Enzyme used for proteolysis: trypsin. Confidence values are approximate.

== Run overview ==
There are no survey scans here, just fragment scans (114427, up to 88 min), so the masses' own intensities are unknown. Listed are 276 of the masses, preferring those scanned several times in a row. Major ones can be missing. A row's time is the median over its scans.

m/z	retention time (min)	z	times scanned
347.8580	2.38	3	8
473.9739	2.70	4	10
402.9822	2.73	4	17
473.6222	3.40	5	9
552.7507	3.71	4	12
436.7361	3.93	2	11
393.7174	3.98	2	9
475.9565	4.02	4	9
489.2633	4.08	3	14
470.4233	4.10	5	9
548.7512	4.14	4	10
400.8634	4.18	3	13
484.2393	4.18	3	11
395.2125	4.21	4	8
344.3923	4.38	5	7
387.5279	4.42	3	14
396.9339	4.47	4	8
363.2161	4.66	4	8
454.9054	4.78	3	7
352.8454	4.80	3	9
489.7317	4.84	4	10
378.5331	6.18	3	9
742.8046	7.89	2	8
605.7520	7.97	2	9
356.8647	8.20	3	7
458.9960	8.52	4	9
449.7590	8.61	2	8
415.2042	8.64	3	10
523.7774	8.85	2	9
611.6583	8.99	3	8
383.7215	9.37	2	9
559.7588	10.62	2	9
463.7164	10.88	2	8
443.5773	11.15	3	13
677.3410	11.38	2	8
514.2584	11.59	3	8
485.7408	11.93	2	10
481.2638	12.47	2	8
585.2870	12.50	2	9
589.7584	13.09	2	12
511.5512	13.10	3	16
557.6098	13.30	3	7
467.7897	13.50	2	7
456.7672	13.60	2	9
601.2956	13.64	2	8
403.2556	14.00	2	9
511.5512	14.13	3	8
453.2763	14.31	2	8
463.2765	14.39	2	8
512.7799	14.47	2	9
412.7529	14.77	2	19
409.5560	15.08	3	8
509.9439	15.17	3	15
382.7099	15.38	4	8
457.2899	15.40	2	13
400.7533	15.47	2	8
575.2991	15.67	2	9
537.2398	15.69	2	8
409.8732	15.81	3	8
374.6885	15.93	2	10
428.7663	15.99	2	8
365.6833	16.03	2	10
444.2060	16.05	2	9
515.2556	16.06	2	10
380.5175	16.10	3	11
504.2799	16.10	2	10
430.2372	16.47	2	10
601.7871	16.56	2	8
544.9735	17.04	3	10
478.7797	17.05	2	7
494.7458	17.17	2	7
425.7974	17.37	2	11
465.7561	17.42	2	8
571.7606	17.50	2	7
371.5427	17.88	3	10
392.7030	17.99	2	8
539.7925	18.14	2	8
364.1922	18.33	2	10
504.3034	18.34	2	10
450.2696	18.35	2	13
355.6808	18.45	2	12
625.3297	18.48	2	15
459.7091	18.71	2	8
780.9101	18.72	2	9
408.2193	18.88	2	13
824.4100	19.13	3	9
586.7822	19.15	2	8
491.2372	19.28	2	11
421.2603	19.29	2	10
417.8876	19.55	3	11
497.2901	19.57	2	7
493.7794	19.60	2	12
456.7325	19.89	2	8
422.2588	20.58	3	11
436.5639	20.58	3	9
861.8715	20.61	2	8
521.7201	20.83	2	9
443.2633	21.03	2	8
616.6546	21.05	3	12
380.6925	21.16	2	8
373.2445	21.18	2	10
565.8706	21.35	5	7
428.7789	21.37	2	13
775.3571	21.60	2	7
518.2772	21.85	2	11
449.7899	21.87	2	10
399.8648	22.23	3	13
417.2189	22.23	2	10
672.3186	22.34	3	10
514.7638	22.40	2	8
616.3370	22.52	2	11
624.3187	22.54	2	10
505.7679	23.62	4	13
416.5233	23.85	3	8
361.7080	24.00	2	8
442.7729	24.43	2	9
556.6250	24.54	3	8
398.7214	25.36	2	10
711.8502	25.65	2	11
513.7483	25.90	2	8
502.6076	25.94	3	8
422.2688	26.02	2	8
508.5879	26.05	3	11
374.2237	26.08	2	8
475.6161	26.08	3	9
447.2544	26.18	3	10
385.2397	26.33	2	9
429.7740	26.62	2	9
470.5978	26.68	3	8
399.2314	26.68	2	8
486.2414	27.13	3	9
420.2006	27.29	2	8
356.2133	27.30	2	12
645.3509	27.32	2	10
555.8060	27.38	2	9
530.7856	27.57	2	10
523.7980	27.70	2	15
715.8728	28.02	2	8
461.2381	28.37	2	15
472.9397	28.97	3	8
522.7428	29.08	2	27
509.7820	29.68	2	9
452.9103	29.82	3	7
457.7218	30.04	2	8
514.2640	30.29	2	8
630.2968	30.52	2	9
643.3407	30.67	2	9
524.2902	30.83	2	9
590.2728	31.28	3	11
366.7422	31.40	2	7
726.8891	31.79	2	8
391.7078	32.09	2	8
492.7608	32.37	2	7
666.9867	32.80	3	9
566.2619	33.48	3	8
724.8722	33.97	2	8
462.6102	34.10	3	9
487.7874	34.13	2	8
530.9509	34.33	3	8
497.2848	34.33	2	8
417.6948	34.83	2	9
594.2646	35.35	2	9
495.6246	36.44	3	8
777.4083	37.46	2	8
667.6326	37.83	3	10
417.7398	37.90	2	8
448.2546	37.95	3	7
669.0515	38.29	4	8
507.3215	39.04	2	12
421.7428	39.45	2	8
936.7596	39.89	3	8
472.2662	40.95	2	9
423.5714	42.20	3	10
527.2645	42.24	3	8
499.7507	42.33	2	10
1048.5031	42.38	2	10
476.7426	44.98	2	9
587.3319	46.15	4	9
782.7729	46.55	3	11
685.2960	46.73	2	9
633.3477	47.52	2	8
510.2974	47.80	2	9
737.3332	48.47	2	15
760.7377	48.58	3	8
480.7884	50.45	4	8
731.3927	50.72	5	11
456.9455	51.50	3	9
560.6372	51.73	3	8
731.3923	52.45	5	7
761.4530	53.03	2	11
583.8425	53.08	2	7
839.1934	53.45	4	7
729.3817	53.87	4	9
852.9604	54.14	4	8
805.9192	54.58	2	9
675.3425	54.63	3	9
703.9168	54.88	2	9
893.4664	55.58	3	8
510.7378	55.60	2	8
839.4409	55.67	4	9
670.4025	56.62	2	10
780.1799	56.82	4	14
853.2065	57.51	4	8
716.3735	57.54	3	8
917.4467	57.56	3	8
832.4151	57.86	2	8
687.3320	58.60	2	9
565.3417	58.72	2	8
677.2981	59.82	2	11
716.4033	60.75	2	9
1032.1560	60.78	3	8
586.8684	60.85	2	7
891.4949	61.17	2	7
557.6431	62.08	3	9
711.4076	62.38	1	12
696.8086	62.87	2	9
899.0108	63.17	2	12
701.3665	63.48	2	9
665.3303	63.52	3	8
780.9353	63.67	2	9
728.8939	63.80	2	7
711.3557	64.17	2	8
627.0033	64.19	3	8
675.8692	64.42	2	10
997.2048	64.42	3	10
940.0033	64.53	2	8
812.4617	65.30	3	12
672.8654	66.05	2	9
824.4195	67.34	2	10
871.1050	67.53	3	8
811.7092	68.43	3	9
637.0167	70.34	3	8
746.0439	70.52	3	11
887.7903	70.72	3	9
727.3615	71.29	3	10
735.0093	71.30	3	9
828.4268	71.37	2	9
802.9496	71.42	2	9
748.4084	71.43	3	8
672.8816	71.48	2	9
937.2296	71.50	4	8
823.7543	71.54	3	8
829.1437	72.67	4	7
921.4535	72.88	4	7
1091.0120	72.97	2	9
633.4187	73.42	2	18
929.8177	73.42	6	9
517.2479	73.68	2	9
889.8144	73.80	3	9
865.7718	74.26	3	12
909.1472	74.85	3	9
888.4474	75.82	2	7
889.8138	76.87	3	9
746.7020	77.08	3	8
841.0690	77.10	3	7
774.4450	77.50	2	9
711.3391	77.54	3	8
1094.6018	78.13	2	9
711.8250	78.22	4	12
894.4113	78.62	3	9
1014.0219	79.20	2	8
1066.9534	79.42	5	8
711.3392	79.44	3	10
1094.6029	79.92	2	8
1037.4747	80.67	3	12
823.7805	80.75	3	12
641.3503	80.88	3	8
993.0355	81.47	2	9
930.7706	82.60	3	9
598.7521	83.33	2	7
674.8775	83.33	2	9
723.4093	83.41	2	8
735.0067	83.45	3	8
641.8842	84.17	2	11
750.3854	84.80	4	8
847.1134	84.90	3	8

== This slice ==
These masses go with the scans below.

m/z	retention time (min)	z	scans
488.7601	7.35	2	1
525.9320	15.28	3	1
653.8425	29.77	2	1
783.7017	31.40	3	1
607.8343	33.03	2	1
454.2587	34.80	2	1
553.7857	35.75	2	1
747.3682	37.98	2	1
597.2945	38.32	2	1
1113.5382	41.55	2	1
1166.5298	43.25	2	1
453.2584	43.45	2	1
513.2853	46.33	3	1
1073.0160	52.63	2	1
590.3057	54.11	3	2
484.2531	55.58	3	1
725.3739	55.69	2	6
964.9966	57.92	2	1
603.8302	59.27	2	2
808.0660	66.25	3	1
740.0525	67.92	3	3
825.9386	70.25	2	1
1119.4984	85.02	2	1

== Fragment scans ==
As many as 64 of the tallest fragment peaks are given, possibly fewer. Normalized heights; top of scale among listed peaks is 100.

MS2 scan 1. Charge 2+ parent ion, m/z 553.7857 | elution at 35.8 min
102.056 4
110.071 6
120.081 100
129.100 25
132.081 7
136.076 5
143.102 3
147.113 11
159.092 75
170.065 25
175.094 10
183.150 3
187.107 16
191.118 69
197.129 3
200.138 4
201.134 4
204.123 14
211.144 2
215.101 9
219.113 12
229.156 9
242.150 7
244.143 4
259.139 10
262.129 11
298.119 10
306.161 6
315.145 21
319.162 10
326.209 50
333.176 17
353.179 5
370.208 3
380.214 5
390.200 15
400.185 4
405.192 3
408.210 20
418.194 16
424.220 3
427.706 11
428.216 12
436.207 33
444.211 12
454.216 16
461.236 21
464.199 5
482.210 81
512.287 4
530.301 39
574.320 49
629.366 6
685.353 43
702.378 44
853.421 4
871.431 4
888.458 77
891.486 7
Marked peaks:
- 147.113: y1 +K
- 333.176: y3 +AD
- 461.236: y4 +Q
- 574.320: y5 +I
- 702.378: y6 +Q
- 888.458: y7 +W
- 219.113: b2 +AF
- 405.192: b3 +W
- 444.211: y4-NH3
- 685.353: y6-NH3
- 871.431: y7-NH3
- 191.118: a2
- 242.150: int(QI)
- 315.145: int(WQ)
- 370.208: int(QIQ)
- 428.216: int(IQAD)
- 120.081: imm(F)
- 159.092: imm(W)
Suggested sequence: AFWQIQADK - very high, 99%

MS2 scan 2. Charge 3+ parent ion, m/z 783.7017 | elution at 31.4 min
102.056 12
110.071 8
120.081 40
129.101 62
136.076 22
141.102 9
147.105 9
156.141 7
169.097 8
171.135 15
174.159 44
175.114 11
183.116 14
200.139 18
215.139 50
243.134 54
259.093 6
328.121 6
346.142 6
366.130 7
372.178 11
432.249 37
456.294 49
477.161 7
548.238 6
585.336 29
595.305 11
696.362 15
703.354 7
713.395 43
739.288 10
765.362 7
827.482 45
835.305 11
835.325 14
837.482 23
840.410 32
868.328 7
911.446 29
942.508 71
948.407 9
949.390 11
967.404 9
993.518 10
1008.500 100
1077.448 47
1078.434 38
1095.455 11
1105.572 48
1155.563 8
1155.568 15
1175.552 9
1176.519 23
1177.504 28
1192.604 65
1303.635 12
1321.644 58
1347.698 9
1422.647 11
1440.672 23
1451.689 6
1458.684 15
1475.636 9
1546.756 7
Marked peaks:
- 432.249: y4
- 595.305: y5 +Y
- 696.362: y6 +T
- 840.410: y8 +GS
- 911.446: y9 +A
- 1008.500: y10 +P
- 1155.568: y11 +F
- 1095.455: b9
- 548.238: b9^2
- 129.101: y1-H2O
- 835.325: b7-H2O
- 948.407: b8-H2O
- 949.390: b8-NH3
- 1077.448: b9-H2O
- 1078.434: b9-NH3
- 1176.519: b10-H2O
- 1177.504: b10-NH3
- 200.139: a2
- 102.056: imm(E)
- 110.071: imm(H)
- 120.081: imm(F)
- 136.076: imm(Y)
Suggested sequence: QVEDEDHLEVFPAGSTYPSTK - high, 90%

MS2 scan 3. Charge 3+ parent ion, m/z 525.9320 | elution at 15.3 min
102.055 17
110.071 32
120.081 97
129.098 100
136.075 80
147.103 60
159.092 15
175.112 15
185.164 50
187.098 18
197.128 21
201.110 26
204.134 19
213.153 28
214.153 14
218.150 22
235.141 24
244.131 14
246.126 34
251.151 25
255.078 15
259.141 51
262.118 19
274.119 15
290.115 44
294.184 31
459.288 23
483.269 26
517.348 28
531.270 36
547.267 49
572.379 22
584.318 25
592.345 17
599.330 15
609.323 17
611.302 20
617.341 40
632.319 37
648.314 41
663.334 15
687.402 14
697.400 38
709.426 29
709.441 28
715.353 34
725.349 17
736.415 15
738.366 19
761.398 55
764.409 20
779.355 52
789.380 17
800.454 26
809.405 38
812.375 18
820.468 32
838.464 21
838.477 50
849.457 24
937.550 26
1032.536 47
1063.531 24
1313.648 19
Marked peaks:
- 294.184: y2 +FK
- 611.302: y5 +STE
- 725.349: y6 +N
- 812.375: y7 +S
- 1313.648: y11
- 617.341: b5
- 764.409: b6 +F
- 715.353: b12^2
- 648.314: y11-H2O^2
- 599.330: b5-H2O
- 235.141: a2
- 736.415: a6
- 102.055: imm(E)
- 120.081: imm(F)
- 136.075: imm(Y)
Suggested sequence: YVRPTFSNSTEFK - very high, 99%

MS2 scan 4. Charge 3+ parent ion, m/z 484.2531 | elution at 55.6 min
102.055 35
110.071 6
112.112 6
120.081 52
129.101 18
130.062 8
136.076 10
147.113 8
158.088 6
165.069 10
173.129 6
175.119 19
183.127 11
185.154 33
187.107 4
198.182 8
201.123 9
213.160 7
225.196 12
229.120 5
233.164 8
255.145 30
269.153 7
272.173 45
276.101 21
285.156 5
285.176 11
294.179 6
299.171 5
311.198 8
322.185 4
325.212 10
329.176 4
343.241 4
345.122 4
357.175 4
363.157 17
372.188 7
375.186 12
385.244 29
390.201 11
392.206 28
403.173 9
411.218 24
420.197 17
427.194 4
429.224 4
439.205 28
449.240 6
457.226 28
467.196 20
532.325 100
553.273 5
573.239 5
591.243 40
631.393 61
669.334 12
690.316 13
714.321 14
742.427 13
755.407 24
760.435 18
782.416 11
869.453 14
Marked peaks:
- 175.119: y1 +R
- 272.173: y2 +P
- 532.325: y4 +FL
- 631.393: y5 +V
- 760.435: y6 +E
- 276.101: b2 +M(ox)Q
- 591.243: b5 +SLD
- 690.316: b6 +V
- 255.145: y2-NH3
- 742.427: y6-H2O
- 345.122: b3-H2O
- 573.239: b5-H2O
- 173.129: int(SL-CO)
- 201.123: int(SL)
- 229.120: int(LD)
- 457.226: int(LDVE)
- 102.055: imm(E)
- 120.081: imm(F)
Suggested sequence: M(ox)QSLDVEVFLPR with an M+1 precursor - very high, 99%

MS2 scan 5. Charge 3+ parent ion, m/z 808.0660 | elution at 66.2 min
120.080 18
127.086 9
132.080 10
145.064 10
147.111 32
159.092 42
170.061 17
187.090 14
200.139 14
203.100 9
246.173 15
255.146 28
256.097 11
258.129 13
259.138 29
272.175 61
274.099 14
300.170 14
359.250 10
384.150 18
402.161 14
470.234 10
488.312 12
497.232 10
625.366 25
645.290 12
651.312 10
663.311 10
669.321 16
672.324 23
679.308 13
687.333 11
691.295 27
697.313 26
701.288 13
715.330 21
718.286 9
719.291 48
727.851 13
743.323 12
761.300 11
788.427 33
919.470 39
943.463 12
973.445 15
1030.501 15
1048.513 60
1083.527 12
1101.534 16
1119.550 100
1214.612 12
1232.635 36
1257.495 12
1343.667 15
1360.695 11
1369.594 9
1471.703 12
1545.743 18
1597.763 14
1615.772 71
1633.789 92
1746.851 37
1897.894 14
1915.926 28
Marked peaks: none
Suggested sequence: not identified

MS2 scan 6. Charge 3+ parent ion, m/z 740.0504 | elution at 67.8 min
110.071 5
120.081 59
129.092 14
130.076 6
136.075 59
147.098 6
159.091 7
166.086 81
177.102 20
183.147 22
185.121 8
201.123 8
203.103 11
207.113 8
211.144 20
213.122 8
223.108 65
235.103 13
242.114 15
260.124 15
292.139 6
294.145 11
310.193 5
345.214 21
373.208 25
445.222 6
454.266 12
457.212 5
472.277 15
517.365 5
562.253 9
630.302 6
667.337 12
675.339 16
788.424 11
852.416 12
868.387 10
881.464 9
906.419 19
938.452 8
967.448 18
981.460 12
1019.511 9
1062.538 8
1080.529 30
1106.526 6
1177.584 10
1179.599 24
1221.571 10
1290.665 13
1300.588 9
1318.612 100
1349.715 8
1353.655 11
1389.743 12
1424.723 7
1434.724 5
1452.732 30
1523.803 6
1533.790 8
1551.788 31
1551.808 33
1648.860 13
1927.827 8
Marked peaks:
- 166.086: y1 +F
- 223.108: y2 +G
- 294.145: y3 +A
- 457.212: y4 +Y
- 203.103: b2 +TT
- 260.124: b3 +G
- 373.208: b4 +I
- 472.277: b5 +V
- 1353.655: b14
- 1452.732: b15 +V
- 1551.808: b16 +V
- 1648.860: b17 +P
- 242.114: b3-H2O
- 454.266: b5-H2O
- 1434.724: b15-H2O
- 1533.790: b16-H2O
- 345.214: a4
- 1523.803: a16
- 201.123: int(VT)
- 211.144: int(PI)
- 110.071: imm(H)
- 120.081: imm(F)
- 136.075: imm(Y)
Suggested sequence: TTGIVLDSGDGVTHVVPIYAGF - very high, 99%

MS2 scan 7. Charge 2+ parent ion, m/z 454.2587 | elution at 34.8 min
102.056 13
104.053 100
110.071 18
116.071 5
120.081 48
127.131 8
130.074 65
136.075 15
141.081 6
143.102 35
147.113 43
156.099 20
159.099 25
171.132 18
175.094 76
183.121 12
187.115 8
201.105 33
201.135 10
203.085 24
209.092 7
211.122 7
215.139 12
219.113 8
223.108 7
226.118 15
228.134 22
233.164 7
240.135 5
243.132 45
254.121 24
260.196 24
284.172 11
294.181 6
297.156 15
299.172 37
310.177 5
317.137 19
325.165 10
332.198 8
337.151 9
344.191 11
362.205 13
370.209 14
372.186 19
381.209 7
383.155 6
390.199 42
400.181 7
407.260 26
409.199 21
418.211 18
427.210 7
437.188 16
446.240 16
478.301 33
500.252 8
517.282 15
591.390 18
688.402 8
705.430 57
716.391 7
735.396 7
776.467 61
Marked peaks:
- 147.113: y1 +K
- 260.196: y2 +I
- 407.260: y3 +F
- 478.301: y4 +A
- 591.390: y5 +I
- 705.430: y6 +N
- 776.467: y7 +A
- 203.085: b2 +MA
- 688.402: y6-NH3
- 299.172: int(ANI)
- 332.198: int(IAF)
- 370.209: int(ANIA)
- 446.240: int(NIAF)
- 104.053: imm(M)
- 120.081: imm(F)
Suggested sequence: MANIAFIK - very high, 99%

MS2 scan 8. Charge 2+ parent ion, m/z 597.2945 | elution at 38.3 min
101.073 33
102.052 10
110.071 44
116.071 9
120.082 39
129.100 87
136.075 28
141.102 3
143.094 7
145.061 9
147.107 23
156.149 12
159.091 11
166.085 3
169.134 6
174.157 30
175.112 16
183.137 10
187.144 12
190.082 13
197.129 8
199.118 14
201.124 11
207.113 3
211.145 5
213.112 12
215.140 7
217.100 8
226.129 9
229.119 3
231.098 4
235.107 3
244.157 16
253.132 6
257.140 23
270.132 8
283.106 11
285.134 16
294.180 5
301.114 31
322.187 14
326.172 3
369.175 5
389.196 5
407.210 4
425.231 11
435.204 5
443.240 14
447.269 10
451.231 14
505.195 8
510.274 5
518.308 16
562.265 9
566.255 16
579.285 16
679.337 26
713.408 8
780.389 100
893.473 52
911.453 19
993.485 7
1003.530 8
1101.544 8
Marked peaks:
- 322.187: y2 +FR
- 451.231: y3 +E
- 566.255: y4 +D
- 679.337: y5 +L
- 780.389: y6 +T
- 893.473: y7 +I
- 301.114: b3 +DGQ
- 283.106: b3-H2O
- 145.061: a2
- 120.082: imm(F)
Suggested sequence: DGQITLDEFR - very high, 99%

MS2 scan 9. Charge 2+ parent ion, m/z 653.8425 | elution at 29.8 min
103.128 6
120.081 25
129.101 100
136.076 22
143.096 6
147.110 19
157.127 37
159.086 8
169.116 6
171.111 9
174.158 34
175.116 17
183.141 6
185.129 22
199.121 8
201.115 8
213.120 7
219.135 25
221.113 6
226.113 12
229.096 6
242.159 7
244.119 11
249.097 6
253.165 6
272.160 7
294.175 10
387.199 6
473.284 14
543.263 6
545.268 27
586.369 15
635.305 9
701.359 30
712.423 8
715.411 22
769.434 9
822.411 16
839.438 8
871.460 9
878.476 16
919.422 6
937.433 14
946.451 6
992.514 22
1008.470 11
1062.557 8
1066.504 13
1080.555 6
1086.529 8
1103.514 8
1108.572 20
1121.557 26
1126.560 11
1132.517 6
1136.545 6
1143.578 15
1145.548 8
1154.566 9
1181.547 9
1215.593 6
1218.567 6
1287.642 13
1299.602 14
Marked peaks:
- 473.284: y4
- 586.369: y5 +I
- 715.411: y6 +E
- 878.476: y7 +Y
- 992.514: y8 +N
- 1121.557: y9 +E
- 185.129: b2 +AI
- 136.076: imm(Y)
Suggested sequence: AIENYEIALNR with an M+1 precursor - very high, 99%

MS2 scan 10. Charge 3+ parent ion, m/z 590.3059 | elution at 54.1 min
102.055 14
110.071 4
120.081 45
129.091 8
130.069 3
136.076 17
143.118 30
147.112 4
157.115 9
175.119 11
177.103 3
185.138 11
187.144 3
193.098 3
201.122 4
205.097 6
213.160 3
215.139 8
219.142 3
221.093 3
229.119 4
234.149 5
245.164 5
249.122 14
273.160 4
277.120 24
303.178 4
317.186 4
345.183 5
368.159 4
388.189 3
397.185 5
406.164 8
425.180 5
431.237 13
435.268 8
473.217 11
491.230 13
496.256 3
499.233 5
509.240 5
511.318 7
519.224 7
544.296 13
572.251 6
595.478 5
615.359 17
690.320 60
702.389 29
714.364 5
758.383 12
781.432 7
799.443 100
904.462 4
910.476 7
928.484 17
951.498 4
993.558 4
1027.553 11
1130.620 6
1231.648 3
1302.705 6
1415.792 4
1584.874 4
Marked peaks:
- 175.119: y1 +R
- 303.178: y2 +Q
- 431.237: y3 +Q
- 615.359: y5 +AI
- 702.389: y6 +S
- 799.443: y7 +P
- 928.484: y8 +E
- 1027.553: y9 +V
- 1231.648: y11 +GF
- 781.432: y7-H2O
- 910.476: y8-H2O
- 143.118: a2
- 177.103: int(FG-CO)
- 193.098: int(GY-CO)
- 201.122: int(VE-CO)
- 205.097: int(FG)
- 221.093: int(GY)
- 229.119: int(VE)
- 368.159: int(FGY)
- 425.180: int(FGYG)
- 102.055: imm(E)
- 120.081: imm(F)
- 136.076: imm(Y)
Suggested sequence: GIFGYGFVEPSAIQQR - very high, 98%

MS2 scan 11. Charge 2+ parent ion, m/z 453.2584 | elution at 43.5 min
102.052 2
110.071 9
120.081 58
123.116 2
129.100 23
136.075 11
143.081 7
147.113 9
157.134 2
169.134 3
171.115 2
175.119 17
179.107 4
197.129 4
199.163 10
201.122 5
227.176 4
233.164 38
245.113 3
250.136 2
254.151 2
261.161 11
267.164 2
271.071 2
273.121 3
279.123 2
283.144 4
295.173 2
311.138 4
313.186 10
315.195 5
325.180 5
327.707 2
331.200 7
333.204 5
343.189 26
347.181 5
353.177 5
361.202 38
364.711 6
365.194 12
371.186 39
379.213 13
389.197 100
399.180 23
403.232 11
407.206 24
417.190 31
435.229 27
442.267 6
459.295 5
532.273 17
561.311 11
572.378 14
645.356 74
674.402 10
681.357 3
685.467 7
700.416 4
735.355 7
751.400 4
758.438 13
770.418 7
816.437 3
Marked peaks:
- 175.119: y1 +R
- 403.232: y3 +ID
- 532.273: y4 +E
- 645.356: y5 +L
- 758.438: y6 +L
- 261.161: b2 +FL
- 273.121: y2-NH3
- 233.164: a2
- 120.081: imm(F)
Suggested sequence: FLLEIDR - moderate, 75%

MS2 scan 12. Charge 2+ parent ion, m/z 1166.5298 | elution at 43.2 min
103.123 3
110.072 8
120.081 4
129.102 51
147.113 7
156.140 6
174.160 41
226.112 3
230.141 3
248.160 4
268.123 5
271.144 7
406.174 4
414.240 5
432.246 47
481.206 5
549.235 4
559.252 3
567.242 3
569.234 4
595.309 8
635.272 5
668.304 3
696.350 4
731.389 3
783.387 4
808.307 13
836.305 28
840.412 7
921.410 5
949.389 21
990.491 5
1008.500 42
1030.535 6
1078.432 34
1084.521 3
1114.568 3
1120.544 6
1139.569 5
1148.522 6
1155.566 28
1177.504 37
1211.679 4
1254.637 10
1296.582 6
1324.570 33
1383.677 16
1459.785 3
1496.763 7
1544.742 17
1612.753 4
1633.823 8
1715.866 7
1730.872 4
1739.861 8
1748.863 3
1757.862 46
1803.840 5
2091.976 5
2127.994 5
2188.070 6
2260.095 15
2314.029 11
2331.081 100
Compared with scan 2, the neutral mass is about 17.04 Da lighter. The peaks in common include that scan's y4, y5, y6, y8, y10 and y11. Shifted by that mass: scan 2's b9 to 1078.432.
Marked peaks:
- 147.113: y1 +K
- 248.160: y2 +T
- 432.246: y4 +PS
- 595.309: y5 +Y
- 696.350: y6 +T
- 783.387: y7 +S
- 840.412: y8 +G
- 1008.500: y10 +PA
- 1155.566: y11 +F
- 1254.637: y12 +V
- 1383.677: y13 +E
- 1496.763: y14 +L
- 1633.823: y15 +H
- 1748.863: y16 +D
- 836.305: b7
- 949.389: b8 +L
- 1078.432: b9 +E
- 1177.504: b10 +V
- 1324.570: b11 +F
- 129.102: y1-H2O
- 990.491: y10-H2O
- 808.307: a7
- 1296.582: a11
- 110.072: imm(H)
- 120.081: imm(F)
Suggested sequence: (pyro)-QVEDEDHLEVFPAGSTYPSTK - very high, 99%

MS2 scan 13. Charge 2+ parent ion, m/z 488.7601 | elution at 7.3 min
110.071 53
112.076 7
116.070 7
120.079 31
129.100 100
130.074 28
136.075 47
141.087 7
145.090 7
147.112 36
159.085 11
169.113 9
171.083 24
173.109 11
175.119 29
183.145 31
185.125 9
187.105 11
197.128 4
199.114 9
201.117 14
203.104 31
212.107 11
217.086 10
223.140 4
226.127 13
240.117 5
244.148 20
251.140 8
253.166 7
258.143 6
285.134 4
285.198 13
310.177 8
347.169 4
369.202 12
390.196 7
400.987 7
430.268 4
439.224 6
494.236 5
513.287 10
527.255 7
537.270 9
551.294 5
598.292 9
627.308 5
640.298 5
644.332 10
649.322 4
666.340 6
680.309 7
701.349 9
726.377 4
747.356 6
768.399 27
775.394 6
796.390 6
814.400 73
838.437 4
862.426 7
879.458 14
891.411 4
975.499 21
Marked peaks:
- 147.112: y1 +K
- 310.177: y2 +Y
- 666.340: y5 +QVE
- 879.458: y7 +NV
- 212.107: b2 +PN
- 439.224: b4 +VQ
- 862.426: y7-NH3
- 649.322: b6-H2O
- 136.075: imm(Y)
Suggested sequence: PNVQVEYK - high, 85%

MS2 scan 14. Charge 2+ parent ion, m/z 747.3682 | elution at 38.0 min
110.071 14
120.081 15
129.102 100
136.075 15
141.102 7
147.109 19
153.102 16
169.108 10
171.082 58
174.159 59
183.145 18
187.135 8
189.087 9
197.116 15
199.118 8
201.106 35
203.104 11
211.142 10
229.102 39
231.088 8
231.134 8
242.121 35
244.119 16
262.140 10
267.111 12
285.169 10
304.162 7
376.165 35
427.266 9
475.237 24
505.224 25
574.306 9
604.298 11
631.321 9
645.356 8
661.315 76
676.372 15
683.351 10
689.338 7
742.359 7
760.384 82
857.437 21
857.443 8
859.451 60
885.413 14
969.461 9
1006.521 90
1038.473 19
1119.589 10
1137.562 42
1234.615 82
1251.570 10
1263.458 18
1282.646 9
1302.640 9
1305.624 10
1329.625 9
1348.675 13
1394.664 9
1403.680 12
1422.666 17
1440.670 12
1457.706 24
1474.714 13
Marked peaks:
- 262.140: y2 +DK
- 505.224: y4 +NE
- 604.298: y5 +V
- 661.315: y6 +G
- 760.384: y7 +V
- 859.451: y8 +V
- 1006.521: y9 +F
- 1137.562: y10 +M
- 1234.615: y11 +P
- 189.087: b2 +ST
- 129.102: y1-H2O
- 1329.625: b13-H2O
- 475.237: int(PMFV)
- 574.306: int(PMFVV)
- 120.081: imm(F)
Suggested sequence: STAPMFVVGVNEDK - very high, 99%

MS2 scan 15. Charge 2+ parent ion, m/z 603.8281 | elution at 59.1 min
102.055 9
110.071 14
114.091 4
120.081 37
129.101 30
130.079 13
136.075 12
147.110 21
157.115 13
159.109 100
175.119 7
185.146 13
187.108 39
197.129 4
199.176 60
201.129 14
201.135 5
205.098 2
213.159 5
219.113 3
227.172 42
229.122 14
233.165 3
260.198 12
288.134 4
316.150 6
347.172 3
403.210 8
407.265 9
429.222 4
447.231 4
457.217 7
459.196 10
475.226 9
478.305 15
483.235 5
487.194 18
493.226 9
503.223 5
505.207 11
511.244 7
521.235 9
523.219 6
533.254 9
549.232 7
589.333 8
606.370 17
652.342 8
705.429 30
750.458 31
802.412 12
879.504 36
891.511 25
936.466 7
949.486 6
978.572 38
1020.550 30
Marked peaks:
- 260.198: y2 +LK
- 407.265: y3 +F
- 478.305: y4 +A
- 606.370: y5 +Q
- 705.429: y6 +V
- 891.511: y7 +W
- 1020.550: y8 +E
- 187.108: b2 +SV
- 316.150: b3 +E
- 129.101: y1-H2O
- 589.333: y5-NH3
- 347.172: int(QAF)
- 102.055: imm(E)
- 120.081: imm(F)
Suggested sequence: SVEWVQAFLK - very high, 99%

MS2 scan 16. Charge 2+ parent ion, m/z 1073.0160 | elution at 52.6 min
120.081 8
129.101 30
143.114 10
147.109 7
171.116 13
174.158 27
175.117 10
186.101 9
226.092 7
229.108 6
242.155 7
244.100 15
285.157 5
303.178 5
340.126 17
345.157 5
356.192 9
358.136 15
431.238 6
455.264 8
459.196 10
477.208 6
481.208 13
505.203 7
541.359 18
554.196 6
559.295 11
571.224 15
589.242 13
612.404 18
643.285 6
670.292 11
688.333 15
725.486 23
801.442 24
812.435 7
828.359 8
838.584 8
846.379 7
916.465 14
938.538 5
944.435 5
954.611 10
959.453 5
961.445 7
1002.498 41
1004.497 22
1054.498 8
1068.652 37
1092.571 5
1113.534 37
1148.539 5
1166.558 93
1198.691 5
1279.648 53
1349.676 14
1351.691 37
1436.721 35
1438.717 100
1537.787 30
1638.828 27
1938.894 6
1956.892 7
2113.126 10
Marked peaks:
- 175.117: y1 +R
- 688.333: y5
- 916.465: y7 +DL
- 1166.558: y9 +YS
- 1279.648: y10 +I
- 358.136: b3 +ENN
- 505.203: b4 +F
- 1148.539: y9-H2O
- 340.126: b3-H2O
- 846.379: b8-NH3
- 959.453: b9-NH3
- 477.208: a4
- 120.081: imm(F)
Suggested sequence: ENNFTVSAIYSDLQQQER with an M+3 precursor - moderate, 70%

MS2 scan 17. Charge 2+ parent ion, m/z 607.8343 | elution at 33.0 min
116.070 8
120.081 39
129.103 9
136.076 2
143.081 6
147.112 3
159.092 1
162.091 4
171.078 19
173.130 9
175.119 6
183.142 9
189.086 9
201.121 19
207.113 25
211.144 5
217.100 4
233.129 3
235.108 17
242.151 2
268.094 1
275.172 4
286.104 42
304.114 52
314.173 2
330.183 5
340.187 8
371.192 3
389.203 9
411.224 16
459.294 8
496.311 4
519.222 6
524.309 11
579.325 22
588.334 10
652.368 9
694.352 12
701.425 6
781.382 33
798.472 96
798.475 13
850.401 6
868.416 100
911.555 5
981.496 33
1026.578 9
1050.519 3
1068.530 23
Marked peaks:
- 147.112: y1 +K
- 275.172: y2 +Q
- 459.294: y4 +AL
- 588.334: y5 +E
- 701.425: y6 +I
- 798.472: y7 +P
- 911.555: y8 +I
- 1026.578: y9 +D
- 189.086: b2 +ST
- 304.114: b3 +D
- 129.103: y1-H2O
- 171.078: b2-H2O
- 286.104: b3-H2O
- 314.173: int(IEA)
- 340.187: int(PIE)
- 411.224: int(PIEA)
- 524.309: int(PIEAL)
- 652.368: int(PIEALQ)
Suggested sequence: STDIPIEALQK - very high, 99%
Probably co-isolated: FSISSDYQLR (2+), giving y1 175.119, b2 235.108, y4 579.325, y5 694.352, y6 781.382, y7 868.416, y8 981.496, y9 1068.530

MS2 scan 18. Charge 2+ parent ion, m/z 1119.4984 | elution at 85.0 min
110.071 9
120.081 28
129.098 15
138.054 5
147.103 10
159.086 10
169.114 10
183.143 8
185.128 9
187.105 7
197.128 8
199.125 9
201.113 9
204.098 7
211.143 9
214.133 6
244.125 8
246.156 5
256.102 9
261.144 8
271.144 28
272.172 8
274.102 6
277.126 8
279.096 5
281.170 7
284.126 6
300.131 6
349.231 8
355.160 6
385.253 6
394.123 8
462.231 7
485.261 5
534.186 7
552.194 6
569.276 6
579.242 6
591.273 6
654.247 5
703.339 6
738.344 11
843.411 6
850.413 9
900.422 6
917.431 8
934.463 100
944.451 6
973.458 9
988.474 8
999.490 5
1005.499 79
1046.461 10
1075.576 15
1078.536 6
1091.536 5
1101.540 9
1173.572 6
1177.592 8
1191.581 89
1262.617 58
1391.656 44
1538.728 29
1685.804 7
Marked peaks:
- 246.156: y2 +AR
- 462.231: y4 +SE
- 591.273: y5 +E
- 738.344: y6 +F
- 934.463: y8 +PV
- 1005.499: y9 +A
- 1191.581: y10 +W
- 1262.617: y11 +A
- 1391.656: y12 +E
- 1538.728: y13 +F
- 1685.804: y14 +F
- 274.102: b3 +GTD
- 552.194: b5 +YD
- 917.431: y8-NH3
- 988.474: y9-NH3
- 1173.572: y10-H2O
- 534.186: b5-H2O
- 197.128: int(PV)
- 279.096: int(DY)
- 394.123: int(DYD)
- 120.081: imm(F)
Suggested sequence: GTDYDFFEAWAPVFESEAR with an M+1 precursor - very high, 99%

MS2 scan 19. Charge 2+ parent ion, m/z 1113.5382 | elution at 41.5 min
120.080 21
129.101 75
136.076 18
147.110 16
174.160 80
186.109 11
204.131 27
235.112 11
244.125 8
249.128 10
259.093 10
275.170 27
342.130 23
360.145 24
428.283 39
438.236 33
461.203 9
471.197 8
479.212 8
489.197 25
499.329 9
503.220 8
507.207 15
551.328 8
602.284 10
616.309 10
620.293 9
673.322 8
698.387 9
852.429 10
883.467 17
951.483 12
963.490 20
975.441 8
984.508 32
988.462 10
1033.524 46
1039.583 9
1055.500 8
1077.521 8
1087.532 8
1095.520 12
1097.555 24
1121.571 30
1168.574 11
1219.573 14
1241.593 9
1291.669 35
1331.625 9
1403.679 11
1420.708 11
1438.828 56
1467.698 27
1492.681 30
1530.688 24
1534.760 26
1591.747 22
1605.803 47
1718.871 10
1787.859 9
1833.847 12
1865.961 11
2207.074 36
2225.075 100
Marked peaks:
- 147.110: y1 +K
- 204.131: y2 +G
- 275.170: y3 +A
- 438.236: y4 +Y
- 551.328: y5 +I
- 698.387: y6 +F
- 883.467: y8 +GQ
- 984.508: y9 +T
- 1121.571: y10 +H
- 1291.669: y12 +GL
- 1420.708: y13 +E
- 1534.760: y14 +N
- 1605.803: y15 +A
- 1718.871: y16 +I
- 1865.961: y17 +F
- 259.093: b2 +EE
- 360.145: b3 +T
- 507.207: b4 +F
- 620.293: b5 +I
- 1241.593: b11
- 1787.859: b16
- 129.101: y1-H2O
- 1403.679: y13-NH3
- 342.130: b3-H2O
- 489.197: b4-H2O
- 602.284: b5-H2O
- 673.322: b6-H2O
- 479.212: a4
- 2225.075: p
- 120.080: imm(F)
- 136.076: imm(Y)
Suggested sequence: EETFIANEGLHTGQFIYAGK with an M+1 precursor - high, 90%

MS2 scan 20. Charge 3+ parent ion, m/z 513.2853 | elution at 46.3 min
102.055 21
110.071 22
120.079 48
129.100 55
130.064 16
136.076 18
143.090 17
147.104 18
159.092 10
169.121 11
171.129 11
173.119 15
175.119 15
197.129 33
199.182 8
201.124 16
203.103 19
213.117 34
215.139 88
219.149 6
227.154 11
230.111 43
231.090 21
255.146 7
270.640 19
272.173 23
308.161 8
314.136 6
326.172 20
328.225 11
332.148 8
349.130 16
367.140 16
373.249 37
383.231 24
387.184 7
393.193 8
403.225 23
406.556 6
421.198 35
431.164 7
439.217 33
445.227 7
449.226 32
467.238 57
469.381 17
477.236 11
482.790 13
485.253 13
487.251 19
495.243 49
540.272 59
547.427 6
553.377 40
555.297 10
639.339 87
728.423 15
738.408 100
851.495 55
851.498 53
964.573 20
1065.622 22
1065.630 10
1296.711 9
Marked peaks:
- 175.119: y1 +R
- 272.173: y2 +P
- 540.272: y4 +HM
- 270.640: y4^2
- 639.339: y5 +V
- 738.408: y6 +V
- 851.495: y7 +L
- 964.573: y8 +L
- 482.790: y8^2
- 1065.622: y9 +T
- 255.146: y2-NH3
- 326.172: b3-H2O
- 102.055: a1
- 215.139: a2
- 328.225: int(TLL)
- 445.227: int(LTET)
- 110.071: imm(H)
Suggested sequence: ELTETLLVVHMPR - very high, 99%

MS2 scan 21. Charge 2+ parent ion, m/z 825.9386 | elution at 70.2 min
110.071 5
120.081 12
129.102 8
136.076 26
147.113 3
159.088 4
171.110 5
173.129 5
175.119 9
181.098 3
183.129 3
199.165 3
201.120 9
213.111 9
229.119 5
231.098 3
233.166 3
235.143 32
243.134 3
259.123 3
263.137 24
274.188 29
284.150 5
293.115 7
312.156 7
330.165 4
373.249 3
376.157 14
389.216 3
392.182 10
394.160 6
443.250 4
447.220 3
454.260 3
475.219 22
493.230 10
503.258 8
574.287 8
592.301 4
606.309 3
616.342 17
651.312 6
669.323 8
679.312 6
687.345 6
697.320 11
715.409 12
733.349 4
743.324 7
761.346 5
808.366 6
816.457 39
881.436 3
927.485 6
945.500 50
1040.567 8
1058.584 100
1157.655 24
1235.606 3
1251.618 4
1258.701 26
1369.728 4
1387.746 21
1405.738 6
Marked peaks:
- 175.119: y1 +R
- 274.188: y2 +V
- 389.216: y3 +D
- 503.258: y4 +N
- 616.342: y5 +I
- 715.409: y6 +V
- 816.457: y7 +T
- 945.500: y8 +E
- 1058.584: y9 +L
- 1157.655: y10 +V
- 1258.701: y11 +T
- 1387.746: y12 +E
- 263.137: b2 +VY
- 392.182: b3 +E
- 493.230: b4 +T
- 592.301: b5 +V
- 927.485: y8-H2O
- 1040.567: y9-H2O
- 1369.728: y12-H2O
- 475.219: b4-H2O
- 574.287: b5-H2O
- 235.143: a2
- 231.098: int(ET)
- 243.134: int(LE)
- 293.115: int(YE)
- 312.156: int(ETV-H2O)
- 330.165: int(ETV)
- 394.160: int(YET)
- 443.250: int(ETVL)
- 136.076: imm(Y)
Suggested sequence: VYETVLETVINDVR with an M+1 precursor - very high, 99%

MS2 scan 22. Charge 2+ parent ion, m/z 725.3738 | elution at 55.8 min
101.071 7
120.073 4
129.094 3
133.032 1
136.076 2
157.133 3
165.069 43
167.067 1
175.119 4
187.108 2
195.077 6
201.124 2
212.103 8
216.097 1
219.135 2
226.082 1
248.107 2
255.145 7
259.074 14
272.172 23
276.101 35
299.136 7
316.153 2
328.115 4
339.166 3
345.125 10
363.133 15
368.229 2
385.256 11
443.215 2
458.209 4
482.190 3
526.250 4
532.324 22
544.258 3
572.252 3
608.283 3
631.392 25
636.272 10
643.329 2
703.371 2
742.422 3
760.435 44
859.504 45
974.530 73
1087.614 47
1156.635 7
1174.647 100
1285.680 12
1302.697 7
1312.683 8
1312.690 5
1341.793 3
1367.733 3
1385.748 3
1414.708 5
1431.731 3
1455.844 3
Marked peaks:
- 175.119: y1 +R
- 272.172: y2 +P
- 385.256: y3 +L
- 532.324: y4 +F
- 631.392: y5 +V
- 760.435: y6 +E
- 859.504: y7 +V
- 974.530: y8 +D
- 1087.614: y9 +L
- 1174.647: y10 +S
- 1302.697: y11 +Q
- 276.101: b2 +M(ox)Q
- 363.133: b3 +S
- 255.145: y2-NH3
- 368.229: y3-NH3
- 742.422: y6-H2O
- 1156.635: y10-H2O
- 1285.680: y11-NH3
- 212.103: b2-CH4SO
- 259.074: b2-NH3
- 299.136: b3-CH4SO
- 345.125: b3-H2O
- 458.209: b4-H2O
- 248.107: a2
- 201.124: int(SL)
- 216.097: int(QS)
- 316.153: int(SLD)
- 443.215: int(DVEV)
- 101.071: imm(Q)
Suggested sequence: M(ox)QSLDVEVFLPR - very high, 99%

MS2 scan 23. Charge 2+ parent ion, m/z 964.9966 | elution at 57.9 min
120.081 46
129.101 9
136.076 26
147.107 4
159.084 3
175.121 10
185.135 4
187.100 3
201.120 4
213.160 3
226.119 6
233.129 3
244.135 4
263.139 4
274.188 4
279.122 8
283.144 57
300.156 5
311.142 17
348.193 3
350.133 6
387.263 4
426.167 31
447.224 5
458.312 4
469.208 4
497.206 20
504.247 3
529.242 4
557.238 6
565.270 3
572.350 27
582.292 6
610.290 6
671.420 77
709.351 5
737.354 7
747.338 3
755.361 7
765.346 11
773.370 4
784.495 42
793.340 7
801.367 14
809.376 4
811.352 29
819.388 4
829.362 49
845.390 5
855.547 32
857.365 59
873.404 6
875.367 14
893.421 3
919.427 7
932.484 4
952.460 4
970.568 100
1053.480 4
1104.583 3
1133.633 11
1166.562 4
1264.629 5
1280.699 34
Marked peaks: none
Suggested sequence: unidentified

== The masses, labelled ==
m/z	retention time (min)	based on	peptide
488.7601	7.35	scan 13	PNVQVEYK
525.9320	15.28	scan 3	YVRPTFSNSTEFK
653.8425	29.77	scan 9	AIENYEIALNR with an M+1 precursor
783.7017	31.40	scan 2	QVEDEDHLEVFPAGSTYPSTK
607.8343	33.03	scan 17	STDIPIEALQK
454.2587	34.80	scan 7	MANIAFIK
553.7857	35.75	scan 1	AFWQIQADK
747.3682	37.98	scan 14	STAPMFVVGVNEDK
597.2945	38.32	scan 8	DGQITLDEFR
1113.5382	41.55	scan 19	EETFIANEGLHTGQFIYAGK with an M+1 precursor
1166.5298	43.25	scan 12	(pyro)-QVEDEDHLEVFPAGSTYPSTK
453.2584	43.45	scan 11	FLLEIDR (uncertain)
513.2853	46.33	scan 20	ELTETLLVVHMPR
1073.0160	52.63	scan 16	ENNFTVSAIYSDLQQQER with an M+3 precursor (uncertain)
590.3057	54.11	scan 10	GIFGYGFVEPSAIQQR
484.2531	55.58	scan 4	M(ox)QSLDVEVFLPR with an M+1 precursor
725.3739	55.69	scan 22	M(ox)QSLDVEVFLPR
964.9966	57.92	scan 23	not assigned
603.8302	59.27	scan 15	SVEWVQAFLK
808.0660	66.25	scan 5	not assigned
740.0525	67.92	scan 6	TTGIVLDSGDGVTHVVPIYAGF
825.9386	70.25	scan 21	VYETVLETVINDVR with an M+1 precursor
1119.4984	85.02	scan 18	GTDYDFFEAWAPVFESEAR with an M+1 precursor